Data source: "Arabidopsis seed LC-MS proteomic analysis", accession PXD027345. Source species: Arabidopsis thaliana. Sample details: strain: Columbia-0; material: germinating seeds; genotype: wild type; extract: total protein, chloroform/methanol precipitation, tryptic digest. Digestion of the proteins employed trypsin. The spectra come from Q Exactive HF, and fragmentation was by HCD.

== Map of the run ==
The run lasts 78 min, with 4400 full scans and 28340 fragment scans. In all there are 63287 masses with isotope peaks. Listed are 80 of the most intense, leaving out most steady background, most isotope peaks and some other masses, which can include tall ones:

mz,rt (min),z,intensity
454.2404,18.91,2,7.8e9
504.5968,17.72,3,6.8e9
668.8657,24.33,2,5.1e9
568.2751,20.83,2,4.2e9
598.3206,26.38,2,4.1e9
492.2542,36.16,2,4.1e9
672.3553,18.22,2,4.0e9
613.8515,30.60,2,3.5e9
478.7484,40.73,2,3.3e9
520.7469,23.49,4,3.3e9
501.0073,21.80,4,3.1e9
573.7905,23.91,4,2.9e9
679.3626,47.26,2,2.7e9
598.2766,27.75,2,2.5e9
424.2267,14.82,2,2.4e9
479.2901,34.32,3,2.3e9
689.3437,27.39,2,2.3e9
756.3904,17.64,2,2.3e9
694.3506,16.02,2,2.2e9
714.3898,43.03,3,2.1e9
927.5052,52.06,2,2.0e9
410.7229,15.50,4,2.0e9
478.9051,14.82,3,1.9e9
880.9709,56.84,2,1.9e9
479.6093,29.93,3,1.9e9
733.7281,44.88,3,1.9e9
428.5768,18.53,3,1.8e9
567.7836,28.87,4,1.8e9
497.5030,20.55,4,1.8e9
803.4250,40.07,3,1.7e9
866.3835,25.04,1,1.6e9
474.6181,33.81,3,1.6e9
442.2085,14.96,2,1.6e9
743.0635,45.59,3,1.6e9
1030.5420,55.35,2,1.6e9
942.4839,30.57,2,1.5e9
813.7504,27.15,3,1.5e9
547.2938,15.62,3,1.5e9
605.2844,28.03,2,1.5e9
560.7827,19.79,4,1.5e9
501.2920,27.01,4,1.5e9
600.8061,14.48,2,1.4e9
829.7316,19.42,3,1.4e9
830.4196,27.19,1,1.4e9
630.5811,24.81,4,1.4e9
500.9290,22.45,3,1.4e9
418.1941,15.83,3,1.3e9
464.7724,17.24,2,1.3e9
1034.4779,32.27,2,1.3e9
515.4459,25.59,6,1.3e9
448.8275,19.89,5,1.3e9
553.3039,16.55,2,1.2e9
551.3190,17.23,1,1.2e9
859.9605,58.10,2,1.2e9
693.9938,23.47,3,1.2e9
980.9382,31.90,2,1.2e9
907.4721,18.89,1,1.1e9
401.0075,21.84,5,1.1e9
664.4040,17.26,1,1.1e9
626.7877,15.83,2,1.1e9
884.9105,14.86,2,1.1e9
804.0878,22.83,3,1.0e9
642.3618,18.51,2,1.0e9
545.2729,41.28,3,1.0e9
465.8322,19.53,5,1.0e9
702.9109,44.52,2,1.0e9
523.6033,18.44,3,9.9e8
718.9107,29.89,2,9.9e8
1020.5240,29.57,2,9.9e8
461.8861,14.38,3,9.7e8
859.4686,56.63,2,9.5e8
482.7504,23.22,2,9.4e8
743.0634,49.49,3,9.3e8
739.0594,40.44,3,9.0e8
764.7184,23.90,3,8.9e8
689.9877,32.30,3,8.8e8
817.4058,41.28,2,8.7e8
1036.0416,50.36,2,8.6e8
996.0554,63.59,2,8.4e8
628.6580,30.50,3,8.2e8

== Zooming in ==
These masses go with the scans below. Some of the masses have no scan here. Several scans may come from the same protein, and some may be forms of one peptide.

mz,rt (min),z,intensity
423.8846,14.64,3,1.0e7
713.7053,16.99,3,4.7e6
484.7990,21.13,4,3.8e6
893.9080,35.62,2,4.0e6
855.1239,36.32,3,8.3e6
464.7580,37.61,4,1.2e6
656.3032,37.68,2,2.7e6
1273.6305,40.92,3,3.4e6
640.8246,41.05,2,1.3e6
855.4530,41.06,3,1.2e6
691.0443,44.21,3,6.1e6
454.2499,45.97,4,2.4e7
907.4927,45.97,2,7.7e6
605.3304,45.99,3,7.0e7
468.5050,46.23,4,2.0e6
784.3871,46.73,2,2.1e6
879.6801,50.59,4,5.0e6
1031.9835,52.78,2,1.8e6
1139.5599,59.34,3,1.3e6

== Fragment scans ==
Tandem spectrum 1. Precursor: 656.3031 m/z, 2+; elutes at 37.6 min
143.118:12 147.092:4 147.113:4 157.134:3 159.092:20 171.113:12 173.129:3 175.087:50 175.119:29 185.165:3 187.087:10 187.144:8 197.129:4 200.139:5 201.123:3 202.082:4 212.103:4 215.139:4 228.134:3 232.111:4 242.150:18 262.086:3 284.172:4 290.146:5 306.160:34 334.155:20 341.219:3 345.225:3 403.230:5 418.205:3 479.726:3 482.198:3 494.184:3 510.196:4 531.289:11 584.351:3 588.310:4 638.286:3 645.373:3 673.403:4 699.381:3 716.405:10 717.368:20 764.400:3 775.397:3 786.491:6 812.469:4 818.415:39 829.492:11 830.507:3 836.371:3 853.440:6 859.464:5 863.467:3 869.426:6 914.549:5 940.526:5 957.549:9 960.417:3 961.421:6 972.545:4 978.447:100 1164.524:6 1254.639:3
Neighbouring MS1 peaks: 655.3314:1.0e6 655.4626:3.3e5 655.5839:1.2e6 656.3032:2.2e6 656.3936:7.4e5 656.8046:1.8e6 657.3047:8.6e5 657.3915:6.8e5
Top candidate: FWC[Carbamidomethyl]TWQIDR
Confidence: 0.99
Other contenders: none found
Annotation:
- y7, 978.447
- y6, 818.415
- a2, 306.160
- y1, 175.119
- y5, 717.368
- b2, 334.155
- imm W, 159.092
- int QI, 242.150
- y4, 531.289
- y7-NH3, 961.421
- y8, 1164.524
- y3, 403.230
- y2, 290.146
- b3, 494.184
- int C[Carbamidomethyl]T, 262.086

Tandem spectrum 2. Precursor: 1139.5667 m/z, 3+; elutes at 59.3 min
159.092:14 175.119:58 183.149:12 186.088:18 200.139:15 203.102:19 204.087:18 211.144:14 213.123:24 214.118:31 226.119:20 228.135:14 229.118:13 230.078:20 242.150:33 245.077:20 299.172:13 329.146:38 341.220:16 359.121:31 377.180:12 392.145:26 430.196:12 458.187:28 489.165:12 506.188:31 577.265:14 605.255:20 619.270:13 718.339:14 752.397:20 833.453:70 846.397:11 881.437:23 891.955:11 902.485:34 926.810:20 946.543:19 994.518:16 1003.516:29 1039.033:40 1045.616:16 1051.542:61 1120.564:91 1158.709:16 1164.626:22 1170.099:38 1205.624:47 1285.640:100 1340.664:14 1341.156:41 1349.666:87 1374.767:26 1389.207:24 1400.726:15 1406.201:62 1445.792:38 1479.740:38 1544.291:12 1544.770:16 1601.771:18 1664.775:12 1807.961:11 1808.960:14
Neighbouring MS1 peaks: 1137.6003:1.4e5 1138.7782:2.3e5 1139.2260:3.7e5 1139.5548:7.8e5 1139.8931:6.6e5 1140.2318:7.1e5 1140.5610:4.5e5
Top candidate: VNDEFLQC[Carbamidomethyl]AVYASDRSDAPLIGIEYVISDR via the M+1 peak
Confidence: 0.99
Other contenders: none found
Annotation:
- y23 2+, 1285.640
- y20 2+, 1120.564
- y24 2+, 1349.666
- y25 2+, 1406.201
- y9, 1051.542
- y1, 175.119
- y22 2+, 1205.624
- y24-NH3 2+, 1341.156
- y19 2+, 1039.033
- y13, 1445.792
- y21 2+, 1170.099
- y26 2+, 1479.740
- b3, 329.146
- y16 2+, 902.485
- int LQ, 242.150
- int NDEF, 506.188
- int NDE, 359.121
- b2, 214.118
- y18 2+, 1003.516
- b4, 458.187
- int DEF, 392.145
- y12, 1374.767
- y7, 881.437
- y10, 1164.626
- y6, 752.397
- int ND, 230.078
- int DE, 245.077
- b5, 605.255
- y28 2+, 1601.771
- y8, 994.518
- int PL, 211.144
- b6, 718.339
- a5, 577.265
- y24-H2O 2+, 1340.664
- a4, 430.196
- y3, 377.180
- int PL-CO, 183.149
- b7, 846.397

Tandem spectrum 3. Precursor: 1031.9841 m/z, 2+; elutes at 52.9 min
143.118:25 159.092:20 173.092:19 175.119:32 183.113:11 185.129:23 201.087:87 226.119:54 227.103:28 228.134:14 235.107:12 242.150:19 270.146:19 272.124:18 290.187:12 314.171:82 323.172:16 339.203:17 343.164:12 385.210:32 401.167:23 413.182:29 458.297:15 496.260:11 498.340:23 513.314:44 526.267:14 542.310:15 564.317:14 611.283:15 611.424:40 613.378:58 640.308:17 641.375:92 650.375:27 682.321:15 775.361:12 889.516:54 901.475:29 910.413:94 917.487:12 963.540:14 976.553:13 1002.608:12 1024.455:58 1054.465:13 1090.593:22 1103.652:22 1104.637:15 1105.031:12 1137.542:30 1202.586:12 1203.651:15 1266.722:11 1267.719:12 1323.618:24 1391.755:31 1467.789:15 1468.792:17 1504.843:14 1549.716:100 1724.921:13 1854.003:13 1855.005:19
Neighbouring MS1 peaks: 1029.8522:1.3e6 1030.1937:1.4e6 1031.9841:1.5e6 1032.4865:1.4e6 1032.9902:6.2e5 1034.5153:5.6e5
Top candidate: AEIAEPEWINPMADYWK
Confidence: 0.99
Other contenders: none found
Annotation:
- y12, 1549.716
- y7, 910.413
- b2, 201.087
- b3, 314.171
- y8, 1024.455
- b4, 385.210
- y9, 1137.542
- int PEW, 413.182
- y10, 1323.618
- imm W, 159.092
- a2, 173.092
- int PEWIN, 640.308
- y4, 611.283
- y5, 682.321
- int PEWI, 526.267
- y12 2+, 775.361
- y3, 496.260

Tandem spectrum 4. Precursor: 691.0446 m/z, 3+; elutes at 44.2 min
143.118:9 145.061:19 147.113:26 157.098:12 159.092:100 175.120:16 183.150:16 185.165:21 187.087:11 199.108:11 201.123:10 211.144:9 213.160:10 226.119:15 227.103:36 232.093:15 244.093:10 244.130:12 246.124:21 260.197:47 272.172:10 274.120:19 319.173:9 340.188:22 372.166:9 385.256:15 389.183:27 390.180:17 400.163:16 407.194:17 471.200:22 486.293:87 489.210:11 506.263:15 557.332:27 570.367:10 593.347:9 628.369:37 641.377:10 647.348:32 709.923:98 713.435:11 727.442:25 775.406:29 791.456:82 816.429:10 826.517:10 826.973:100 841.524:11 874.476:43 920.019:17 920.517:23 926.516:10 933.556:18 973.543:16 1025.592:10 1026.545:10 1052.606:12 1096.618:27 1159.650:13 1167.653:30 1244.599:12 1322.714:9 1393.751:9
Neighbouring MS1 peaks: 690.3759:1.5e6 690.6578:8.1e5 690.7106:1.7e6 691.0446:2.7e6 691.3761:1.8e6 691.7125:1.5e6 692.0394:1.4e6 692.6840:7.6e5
Top candidate: SGSWAYPRLPEVVAAPELK via the M+1 peak
Confidence: 0.99
Other contenders: none found
Annotation:
- imm W, 159.092
- y15 2+, 826.973
- y13 2+, 709.923
- y4, 486.293
- y14 2+, 791.456
- y2, 260.197
- y6, 628.369
- int PE, 227.103
- y5, 557.332
- y1, 147.113
- y7, 727.442
- y16 2+ iso1, 920.517
- b5-H2O, 471.200
- int LPE, 340.188
- int SW-CO, 246.124
- int SW, 274.120
- b2, 145.061
- y16 2+, 920.019
- int LP-CO, 183.150
- b4-H2O, 400.163
- b3, 232.093
- y10, 1052.606
- b11, 1244.599
- b5, 489.210
- int PE-CO, 199.108
- int LP, 211.144

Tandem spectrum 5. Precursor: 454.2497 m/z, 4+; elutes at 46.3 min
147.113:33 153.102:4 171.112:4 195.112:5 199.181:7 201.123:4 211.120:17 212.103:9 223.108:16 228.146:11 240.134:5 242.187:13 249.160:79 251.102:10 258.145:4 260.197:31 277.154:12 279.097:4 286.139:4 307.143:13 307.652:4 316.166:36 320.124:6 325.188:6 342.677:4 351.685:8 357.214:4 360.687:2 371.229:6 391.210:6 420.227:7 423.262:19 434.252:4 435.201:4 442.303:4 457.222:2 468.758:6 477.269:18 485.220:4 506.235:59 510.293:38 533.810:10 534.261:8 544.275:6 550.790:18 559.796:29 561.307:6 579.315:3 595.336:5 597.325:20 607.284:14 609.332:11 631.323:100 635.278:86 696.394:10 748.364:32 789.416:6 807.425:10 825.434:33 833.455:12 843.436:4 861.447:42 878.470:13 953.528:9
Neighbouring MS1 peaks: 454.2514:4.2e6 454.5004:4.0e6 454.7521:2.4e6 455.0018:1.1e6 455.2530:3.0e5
Top candidate: ARYDEIIKEVSSYLK
Confidence: 0.99
Other contenders: none found
Annotation:
- b5, 635.278
- int YL-CO, 249.160
- b4, 506.235
- b7, 861.447
- y4, 510.293
- y1, 147.113
- y7, 825.434
- b6, 748.364
- y2, 260.197
- b9 2+, 559.796
- y5, 597.325
- y3, 423.262
- y8 2+, 477.269
- b9-H2O 2+, 550.790
- b2-NH3, 211.120
- int SY-CO, 223.108
- a5, 607.284
- y2-H2O, 242.187
- int YL, 277.154
- a7, 833.455
- b2, 228.146
- b10 2+, 609.332
- int SY, 251.102
- y6, 696.394
- y7-H2O, 807.425
- y9 2+, 533.810
- y8, 953.528
- b3, 391.210
- y8-NH3 2+, 468.758
- int IKE, 371.229
- int KE-H2O, 240.134
- int KEV, 357.214
- int KE, 258.145
- int YD, 279.097
- int RYD, 435.201
- b7-H2O, 843.436
- y5-H2O, 579.315

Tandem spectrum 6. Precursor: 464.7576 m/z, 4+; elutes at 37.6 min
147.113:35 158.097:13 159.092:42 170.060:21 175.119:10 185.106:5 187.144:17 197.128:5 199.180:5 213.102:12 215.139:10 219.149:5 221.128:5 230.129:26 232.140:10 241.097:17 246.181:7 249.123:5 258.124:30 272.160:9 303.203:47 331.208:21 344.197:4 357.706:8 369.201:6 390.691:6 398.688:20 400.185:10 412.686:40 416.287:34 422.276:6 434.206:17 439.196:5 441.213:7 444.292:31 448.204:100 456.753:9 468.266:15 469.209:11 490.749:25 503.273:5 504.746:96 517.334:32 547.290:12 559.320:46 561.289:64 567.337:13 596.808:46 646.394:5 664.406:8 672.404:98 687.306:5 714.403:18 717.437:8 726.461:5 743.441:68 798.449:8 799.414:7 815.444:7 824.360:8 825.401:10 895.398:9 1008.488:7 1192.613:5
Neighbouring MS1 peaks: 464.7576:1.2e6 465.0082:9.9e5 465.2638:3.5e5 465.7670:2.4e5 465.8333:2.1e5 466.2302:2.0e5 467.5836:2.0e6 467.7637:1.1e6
Top candidate: DGQTREHALLAFTLGVK
Confidence: 0.99
Other contenders: none found
Annotation:
- b8 2+, 448.204
- b9 2+, 504.746
- b10 2+, 561.289
- y3, 303.203
- b11 2+, 596.808
- b7 2+, 412.686
- y1, 147.113
- y4, 416.287
- y5, 517.334
- int TL-CO, 187.144
- int TL, 215.139
- b8, 895.398
- int TLG, 272.160
- y6, 664.406
- b7, 824.360
- y2, 246.181
- b9, 1008.488
- b6, 687.306
- b8-H2O 2+, 439.196
- int FT, 249.123
- int FT-CO, 221.128
- int TL-H2O, 197.128
- b11, 1192.613
- y6-H2O, 646.394

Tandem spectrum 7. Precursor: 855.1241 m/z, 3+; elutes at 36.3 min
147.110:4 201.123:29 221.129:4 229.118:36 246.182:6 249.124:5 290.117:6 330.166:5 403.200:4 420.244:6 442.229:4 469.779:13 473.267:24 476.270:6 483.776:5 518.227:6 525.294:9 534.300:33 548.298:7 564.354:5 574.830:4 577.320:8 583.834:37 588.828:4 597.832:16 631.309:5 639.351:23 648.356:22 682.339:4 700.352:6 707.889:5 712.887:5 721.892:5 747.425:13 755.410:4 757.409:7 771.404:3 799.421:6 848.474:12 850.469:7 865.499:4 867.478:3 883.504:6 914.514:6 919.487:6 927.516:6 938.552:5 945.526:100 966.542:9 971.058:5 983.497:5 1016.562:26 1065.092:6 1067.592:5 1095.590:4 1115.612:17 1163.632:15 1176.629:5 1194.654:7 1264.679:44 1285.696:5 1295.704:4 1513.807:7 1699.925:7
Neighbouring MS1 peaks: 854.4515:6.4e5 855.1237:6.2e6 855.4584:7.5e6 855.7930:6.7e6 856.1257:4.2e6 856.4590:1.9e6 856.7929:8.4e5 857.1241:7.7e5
Top candidate: no peptide assigned

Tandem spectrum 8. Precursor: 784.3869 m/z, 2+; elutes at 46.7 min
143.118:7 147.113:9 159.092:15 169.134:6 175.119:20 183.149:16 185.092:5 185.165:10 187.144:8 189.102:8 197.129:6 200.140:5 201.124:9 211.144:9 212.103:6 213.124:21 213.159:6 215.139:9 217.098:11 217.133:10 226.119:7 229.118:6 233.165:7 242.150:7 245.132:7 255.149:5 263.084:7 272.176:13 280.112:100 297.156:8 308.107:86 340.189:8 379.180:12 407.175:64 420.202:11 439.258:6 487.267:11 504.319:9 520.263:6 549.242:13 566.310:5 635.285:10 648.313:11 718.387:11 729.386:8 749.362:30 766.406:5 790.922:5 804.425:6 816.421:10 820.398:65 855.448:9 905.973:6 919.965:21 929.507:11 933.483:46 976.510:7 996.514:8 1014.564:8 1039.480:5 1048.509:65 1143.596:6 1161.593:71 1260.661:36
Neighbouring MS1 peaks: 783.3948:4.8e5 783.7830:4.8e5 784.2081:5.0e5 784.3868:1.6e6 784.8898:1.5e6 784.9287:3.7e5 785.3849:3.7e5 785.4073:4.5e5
Top candidate: C[Carbamidomethyl]FVLDIATVEMNR
Confidence: 0.99
Other contenders: none found
Annotation:
- a2, 280.112
- b2, 308.107
- y10, 1161.593
- y9, 1048.509
- y7, 820.398
- b3, 407.175
- y8, 933.483
- y11, 1260.661
- y6, 749.362
- y1, 175.119
- y4, 549.242
- a3, 379.180
- y5, 648.313
- y3, 420.202
- int VL-CO, 185.165
- b5, 635.285
- int TV, 201.124
- int LD, 229.118
- b4, 520.263
- int VL, 213.159

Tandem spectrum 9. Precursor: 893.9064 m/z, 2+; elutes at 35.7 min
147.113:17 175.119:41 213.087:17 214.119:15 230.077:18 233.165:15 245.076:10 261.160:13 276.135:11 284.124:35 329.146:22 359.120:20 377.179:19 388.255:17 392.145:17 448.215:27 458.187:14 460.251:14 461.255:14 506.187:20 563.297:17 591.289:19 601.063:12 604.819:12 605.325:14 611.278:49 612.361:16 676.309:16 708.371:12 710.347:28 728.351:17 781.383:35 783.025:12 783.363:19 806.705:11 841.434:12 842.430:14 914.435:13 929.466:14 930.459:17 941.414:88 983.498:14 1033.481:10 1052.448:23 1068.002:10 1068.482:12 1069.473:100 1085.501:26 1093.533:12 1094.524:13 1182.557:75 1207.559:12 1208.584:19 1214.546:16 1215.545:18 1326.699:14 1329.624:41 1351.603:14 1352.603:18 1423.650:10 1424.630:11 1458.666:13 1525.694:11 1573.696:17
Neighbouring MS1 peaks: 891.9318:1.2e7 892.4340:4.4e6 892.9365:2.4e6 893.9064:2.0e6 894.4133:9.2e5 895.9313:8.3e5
Top candidate: VNDEFLQC[Carbamidomethyl]AVYASDR
Confidence: 0.99
Other contenders: none found
Annotation:
- y9, 1069.473
- y8, 941.414
- y10, 1182.557
- y5, 611.278
- y11, 1329.624
- y1, 175.119
- y7, 781.383
- y6, 710.347
- y4, 448.215
- y9-NH3, 1052.448
- b3, 329.146
- int NDEF, 506.187
- int NDE, 359.120
- y3, 377.179
- int ND, 230.077
- int DEF, 392.145
- y13, 1573.696
- int FL-CO, 233.165
- b2, 214.119
- b4, 458.187
- y12, 1458.666
- int FL, 261.160
- int DE, 245.076

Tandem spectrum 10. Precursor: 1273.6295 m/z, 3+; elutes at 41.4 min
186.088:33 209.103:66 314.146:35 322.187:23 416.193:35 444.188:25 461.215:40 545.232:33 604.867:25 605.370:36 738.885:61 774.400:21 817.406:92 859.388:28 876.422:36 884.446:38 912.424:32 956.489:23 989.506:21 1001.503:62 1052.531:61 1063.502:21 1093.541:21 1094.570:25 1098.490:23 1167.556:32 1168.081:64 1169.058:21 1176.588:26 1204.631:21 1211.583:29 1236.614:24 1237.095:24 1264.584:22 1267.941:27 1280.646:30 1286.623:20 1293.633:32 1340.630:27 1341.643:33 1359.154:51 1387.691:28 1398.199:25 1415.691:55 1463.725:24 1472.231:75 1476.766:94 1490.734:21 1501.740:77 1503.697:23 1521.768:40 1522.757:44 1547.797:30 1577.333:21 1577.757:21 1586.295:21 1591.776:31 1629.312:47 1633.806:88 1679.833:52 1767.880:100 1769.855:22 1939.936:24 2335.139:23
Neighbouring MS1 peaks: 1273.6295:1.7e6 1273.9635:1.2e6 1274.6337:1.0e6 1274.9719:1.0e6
Top candidate: GAANFTSQVIIMNHPGQIGN[Deamidated]GYAPVLDC[Carbamidomethyl]HTSHIAVK
Confidence: 0.90
Other contenders: none found
Annotation:
- y16, 1767.880
- y13, 1476.766
- y27 2+, 1472.231
- y22 2+, 1168.081
- y9, 1052.531
- y13 2+, 738.885
- y26 2+, 1415.691
- y31 2+, 1679.833
- y25 2+, 1359.154
- y30 2+, 1629.312
- y28 2+, 1521.768
- b5, 461.215
- y16 2+, 884.446
- b9, 876.422
- b4, 314.146
- b6-NH3, 545.232
- int AN, 186.088
- y10, 1167.556
- y24 2+, 1293.633
- y11, 1280.646
- y14, 1547.797
- b24-H2O 2+, 1211.583
- b9-NH3, 859.388
- b5-NH3, 444.188
- y27-NH3 2+, 1463.725
- y18, 1939.936
- y23 2+, 1236.614
- y22, 2335.139
- int HIA, 322.187
- b10, 989.506
- y14 2+, 774.400

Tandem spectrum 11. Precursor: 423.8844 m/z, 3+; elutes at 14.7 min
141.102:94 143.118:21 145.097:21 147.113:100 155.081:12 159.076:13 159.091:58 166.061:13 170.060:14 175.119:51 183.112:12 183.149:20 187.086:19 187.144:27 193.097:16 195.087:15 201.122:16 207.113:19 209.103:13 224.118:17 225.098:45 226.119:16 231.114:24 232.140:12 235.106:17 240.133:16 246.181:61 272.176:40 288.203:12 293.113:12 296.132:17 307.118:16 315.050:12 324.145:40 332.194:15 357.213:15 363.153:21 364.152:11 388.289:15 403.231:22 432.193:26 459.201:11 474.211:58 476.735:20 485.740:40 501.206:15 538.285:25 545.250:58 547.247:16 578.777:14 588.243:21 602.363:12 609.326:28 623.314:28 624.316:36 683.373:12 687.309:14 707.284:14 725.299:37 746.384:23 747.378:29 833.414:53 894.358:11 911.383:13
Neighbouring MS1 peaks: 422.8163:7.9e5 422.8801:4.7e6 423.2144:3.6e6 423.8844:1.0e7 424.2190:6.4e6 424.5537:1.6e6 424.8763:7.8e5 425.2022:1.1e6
Top candidate: LWHSHAYEVK
Confidence: 0.99
Other contenders: none found
Annotation:
- y1, 147.113
- y2, 246.181
- imm W, 159.091
- y7, 833.414
- y8 2+, 485.740
- a2, 272.176
- y5, 609.326
- y4, 538.285
- y6, 746.384
- y8-H2O 2+, 476.735
- int HAYE, 501.206
- y3-H2O, 357.213
- y9 2+, 578.777
- int AYE, 364.152
- int SHAY, 459.201

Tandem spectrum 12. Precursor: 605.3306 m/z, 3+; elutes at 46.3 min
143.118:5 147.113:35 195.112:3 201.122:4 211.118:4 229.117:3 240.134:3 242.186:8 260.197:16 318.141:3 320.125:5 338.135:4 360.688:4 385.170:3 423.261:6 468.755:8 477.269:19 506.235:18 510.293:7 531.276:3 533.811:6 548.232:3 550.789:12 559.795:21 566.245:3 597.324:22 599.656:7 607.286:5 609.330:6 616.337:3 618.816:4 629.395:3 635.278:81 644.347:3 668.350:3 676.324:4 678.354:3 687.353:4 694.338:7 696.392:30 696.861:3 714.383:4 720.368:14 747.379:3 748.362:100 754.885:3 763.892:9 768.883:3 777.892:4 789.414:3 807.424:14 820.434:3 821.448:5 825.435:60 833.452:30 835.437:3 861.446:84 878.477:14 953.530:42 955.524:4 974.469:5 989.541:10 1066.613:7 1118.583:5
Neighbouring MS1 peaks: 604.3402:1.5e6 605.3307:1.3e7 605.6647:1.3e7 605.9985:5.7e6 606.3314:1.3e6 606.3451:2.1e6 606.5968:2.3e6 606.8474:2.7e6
The same neutral mass as scan 5, in a different charge state and at about the same time. The peaks in common include that scan's y3, y4, y5, y6, y7, y8, y8 2+ and y9 2+.
Top candidate: ARYDEIIKEVSSYLK
Confidence: 0.99
Other contenders: none found
Annotation:
- b6, 748.362
- b7, 861.446
- b5, 635.278
- y7, 825.435
- y8, 953.530
- y1, 147.113
- y6, 696.392
- a7, 833.452
- y5, 597.324
- b9 2+, 559.795
- y8 2+, 477.269
- b4, 506.235
- y2, 260.197
- y7-H2O, 807.424
- a6, 720.368
- b9-H2O 2+, 550.789
- b8, 989.541
- y2-H2O, 242.186
- y8-NH3 2+, 468.755
- y9, 1066.613
- prec-NH3 3+, 599.656
- y4, 510.293
- b10 2+, 609.330
- y3, 423.261
- y9 2+, 533.811
- int SSY-H2O, 320.125
- a5, 607.286
- b9, 1118.583
- int SSY, 338.135
- int EV-CO, 201.122
- b13 2+, 777.892
- b2-NH3, 211.118
- b12-H2O 2+, 687.353
- b13-H2O 2+, 768.883
- b5 2+, 318.141
- int EV, 229.117

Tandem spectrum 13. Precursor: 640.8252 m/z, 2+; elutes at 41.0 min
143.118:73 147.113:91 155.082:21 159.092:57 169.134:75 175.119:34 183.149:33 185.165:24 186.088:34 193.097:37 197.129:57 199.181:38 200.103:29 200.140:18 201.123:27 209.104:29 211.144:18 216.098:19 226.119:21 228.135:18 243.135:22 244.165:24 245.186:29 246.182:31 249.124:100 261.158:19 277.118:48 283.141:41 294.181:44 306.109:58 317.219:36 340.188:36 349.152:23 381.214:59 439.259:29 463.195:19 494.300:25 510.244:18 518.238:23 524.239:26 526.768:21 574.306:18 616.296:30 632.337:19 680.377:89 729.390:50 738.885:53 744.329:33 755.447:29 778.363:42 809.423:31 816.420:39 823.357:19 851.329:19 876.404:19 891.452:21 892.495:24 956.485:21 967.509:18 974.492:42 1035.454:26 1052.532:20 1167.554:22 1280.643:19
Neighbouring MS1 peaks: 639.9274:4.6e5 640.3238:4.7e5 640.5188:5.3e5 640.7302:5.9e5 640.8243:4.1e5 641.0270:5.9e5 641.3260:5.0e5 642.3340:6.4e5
Top candidate: LDC[Carbamidomethyl]HTSHIAVK
Confidence: 0.99
Other contenders: none found
Annotation:
- y1, 147.113
- y3, 317.219
- y2, 246.182
- y7, 755.447
- a2, 201.123
- y8, 892.495
- b9 2+, 518.238
- y10, 1167.554
- y9 2+, 526.768
- y9, 1052.532
- prec, 1280.643

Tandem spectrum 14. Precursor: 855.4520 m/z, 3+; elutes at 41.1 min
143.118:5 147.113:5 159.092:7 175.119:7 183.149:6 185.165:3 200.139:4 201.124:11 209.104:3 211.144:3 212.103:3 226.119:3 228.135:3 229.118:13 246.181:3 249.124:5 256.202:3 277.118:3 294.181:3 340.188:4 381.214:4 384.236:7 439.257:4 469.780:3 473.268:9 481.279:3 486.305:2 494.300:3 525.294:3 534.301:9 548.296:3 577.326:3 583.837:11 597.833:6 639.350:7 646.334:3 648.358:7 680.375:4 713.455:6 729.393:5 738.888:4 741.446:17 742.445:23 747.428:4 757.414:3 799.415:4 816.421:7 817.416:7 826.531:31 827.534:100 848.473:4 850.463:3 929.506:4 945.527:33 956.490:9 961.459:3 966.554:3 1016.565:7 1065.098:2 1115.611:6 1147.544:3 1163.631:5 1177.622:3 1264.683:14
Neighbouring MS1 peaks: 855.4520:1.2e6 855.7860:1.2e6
Top candidate: VETGMIK[Carboxymethyl]PGMVVTFAPTGLTTEVK
Confidence: 0.35
Other contenders: none found
Annotation:
- y9, 945.527
- y12, 1264.683
- b2, 229.118
- a2, 201.124
- y9 2+, 473.268
- y10, 1016.565
- b7, 817.416
- y11, 1163.631
- y1, 147.113
- y7, 747.428
- y8, 848.473
- y2, 246.181
- y5, 577.326

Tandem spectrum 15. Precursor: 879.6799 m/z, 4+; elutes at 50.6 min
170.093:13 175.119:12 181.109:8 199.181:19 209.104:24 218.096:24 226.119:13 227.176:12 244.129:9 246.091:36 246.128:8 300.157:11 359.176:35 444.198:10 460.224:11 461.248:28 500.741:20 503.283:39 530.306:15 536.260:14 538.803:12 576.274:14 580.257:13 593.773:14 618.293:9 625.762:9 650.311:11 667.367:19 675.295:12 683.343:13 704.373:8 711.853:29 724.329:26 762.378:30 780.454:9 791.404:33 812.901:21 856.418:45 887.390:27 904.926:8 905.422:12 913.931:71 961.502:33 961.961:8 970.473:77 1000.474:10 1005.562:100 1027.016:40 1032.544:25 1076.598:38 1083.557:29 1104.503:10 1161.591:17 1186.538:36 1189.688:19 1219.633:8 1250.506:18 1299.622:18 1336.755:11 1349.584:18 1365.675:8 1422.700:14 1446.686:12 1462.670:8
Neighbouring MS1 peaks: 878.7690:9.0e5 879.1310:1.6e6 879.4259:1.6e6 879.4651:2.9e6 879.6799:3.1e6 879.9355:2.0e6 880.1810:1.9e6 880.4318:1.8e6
Top candidate: NMITGTSQADC[Carbamidomethyl]AVLIIDSTTGGFEAGISKDGQTR via the M+1 peak
Confidence: 0.99
Other contenders: none found
Annotation:
- y19 2+, 970.473
- y18 2+, 913.931
- y17 2+, 856.418
- y20 2+, 1027.016
- b2, 246.091
- b3, 359.176
- y9, 961.502
- y7, 791.404
- y15 2+, 762.378
- y21 2+, 1083.557
- y14 2+, 711.853
- y4, 461.248
- b9-NH3, 887.390
- y10, 1032.544
- a2, 218.096
- y16 2+, 812.901
- int LI-CO, 199.181
- b13, 1349.584
- b12, 1250.506
- y11, 1161.591
- y14, 1422.700
- y5, 576.274
- y13 2+, 683.343
- int LI, 227.176
- y1, 175.119
- y18-NH3 2+, 905.422
- b4, 460.224
- b6, 618.293
- int KD, 244.129
- y13, 1365.675
- y6, 704.373
- y19-NH3 2+, 961.961
- y18-H2O 2+, 904.926
- b14, 1462.670

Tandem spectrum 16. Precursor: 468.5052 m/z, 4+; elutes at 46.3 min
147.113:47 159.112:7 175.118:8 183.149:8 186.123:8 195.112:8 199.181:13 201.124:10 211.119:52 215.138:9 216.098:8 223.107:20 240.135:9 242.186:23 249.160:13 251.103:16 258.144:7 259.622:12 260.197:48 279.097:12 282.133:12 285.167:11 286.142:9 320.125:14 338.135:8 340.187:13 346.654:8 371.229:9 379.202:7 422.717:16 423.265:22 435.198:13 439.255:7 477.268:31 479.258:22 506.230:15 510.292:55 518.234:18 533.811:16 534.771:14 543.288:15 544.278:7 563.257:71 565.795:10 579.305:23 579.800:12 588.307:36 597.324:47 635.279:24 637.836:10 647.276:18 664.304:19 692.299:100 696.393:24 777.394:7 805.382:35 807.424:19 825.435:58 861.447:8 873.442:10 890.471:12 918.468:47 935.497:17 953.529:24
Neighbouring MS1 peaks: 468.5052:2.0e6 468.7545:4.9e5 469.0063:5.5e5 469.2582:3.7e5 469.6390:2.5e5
Compared with scan 12, this peptide measures about 57.02 Da heavier. The peaks in common include scan 12's y3, y4, y5, y6, y7, y8, y8 2+ and y9 2+. Moved by the same mass, divided by the ion's charge: that scan's b4 to 563.257, b5 to 692.299, b5 2+ to 346.654, b6 to 805.382, b7 to 918.468.
Top candidate: [Carbamidomethyl]-ARYDEIIKEVSSYLK
Confidence: 0.55
Other contenders: ARYD[Carbamidomethyl]EIIKEVSSYLK (0.10)
Positional isomers that this scan does not fully resolve.
Annotation for the leading candidate:
- b5, 692.299
- b4, 563.257
- y7, 825.435
- y4, 510.292
- y2, 260.197
- b7, 918.468
- y1, 147.113
- y5, 597.324
- b9 2+, 588.307
- b6, 805.382
- y8 2+, 477.268
- y8, 953.529
- y6, 696.393
- y2-H2O, 242.186
- y3, 423.265
- int SY-CO, 223.107
- a5, 664.304
- y7-H2O, 807.424
- int SY, 251.103
- y9 2+, 533.811
- int SSY-H2O, 320.125
- int RYD, 435.198
- y6-NH3 2+, 340.187
- a7, 890.471
- int YD, 279.097
- b4 2+, 282.133
- b2, 285.167
- b10 2+, 637.836
- int KE-H2O, 240.135
- int IKE, 371.229
- int SSY, 338.135
- b5 2+, 346.654
- int KE, 258.144

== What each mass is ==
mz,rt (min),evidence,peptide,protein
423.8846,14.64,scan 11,LWHSHAYEVK,OBAP2C
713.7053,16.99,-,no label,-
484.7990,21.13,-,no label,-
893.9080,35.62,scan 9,VNDEFLQC[Carbamidomethyl]AVYASDR,OBAP2C
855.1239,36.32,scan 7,no label,-
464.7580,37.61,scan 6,DGQTREHALLAFTLGVK,A1
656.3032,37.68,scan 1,FWC[Carbamidomethyl]TWQIDR,OBAP2C (or a close relative)
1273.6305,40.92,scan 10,GAANFTSQVIIMNHPGQIGN[Deamidated]GYAPVLDC[Carbamidomethyl]HTSHIAVK,A1
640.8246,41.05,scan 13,LDC[Carbamidomethyl]HTSHIAVK,A1
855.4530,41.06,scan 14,VETGMIK[Carboxymethyl]PGMVVTFAPTGLTTEVK (only a guess),"A1, if the peptide is right"
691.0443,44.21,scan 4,SGSWAYPRLPEVVAAPELK via the M+1 peak,OBAP2C
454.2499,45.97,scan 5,ARYDEIIKEVSSYLK,A1
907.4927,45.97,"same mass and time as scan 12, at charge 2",ARYDEIIKEVSSYLK,A1
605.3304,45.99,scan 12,ARYDEIIKEVSSYLK,A1
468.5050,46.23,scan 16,[Carbamidomethyl]-ARYDEIIKEVSSYLK (uncertain),"A1, if the peptide is right"
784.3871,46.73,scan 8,C[Carbamidomethyl]FVLDIATVEMNR,OBAP2C
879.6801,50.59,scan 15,NMITGTSQADC[Carbamidomethyl]AVLIIDSTTGGFEAGISKDGQTR via the M+1 peak,A1
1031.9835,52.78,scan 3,AEIAEPEWINPMADYWK,OBAP2C
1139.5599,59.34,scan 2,VNDEFLQC[Carbamidomethyl]AVYASDRSDAPLIGIEYVISDR via the M+1 peak,OBAP2C

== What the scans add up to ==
- Scans 1, 2, 3, 4, 8, 9 and 11: 7 peptides of Oil body-associated protein 2C (OBAP2C, Q9C7N3). These scans cover residues 66-95, 107-135, 144-152, 199-215 and 220-232 of its 237 residues. 1 of the peptides could also come from a close relative.
- Scans 5, 6, 10, 12, 13 and 15: 5 peptides of Elongation factor 1-alpha 1 (A1, P0DH99). These scans cover residues 101-146, 165-179 and 324-359 of its 449 residues. Scans 14 and 16 may belong here too.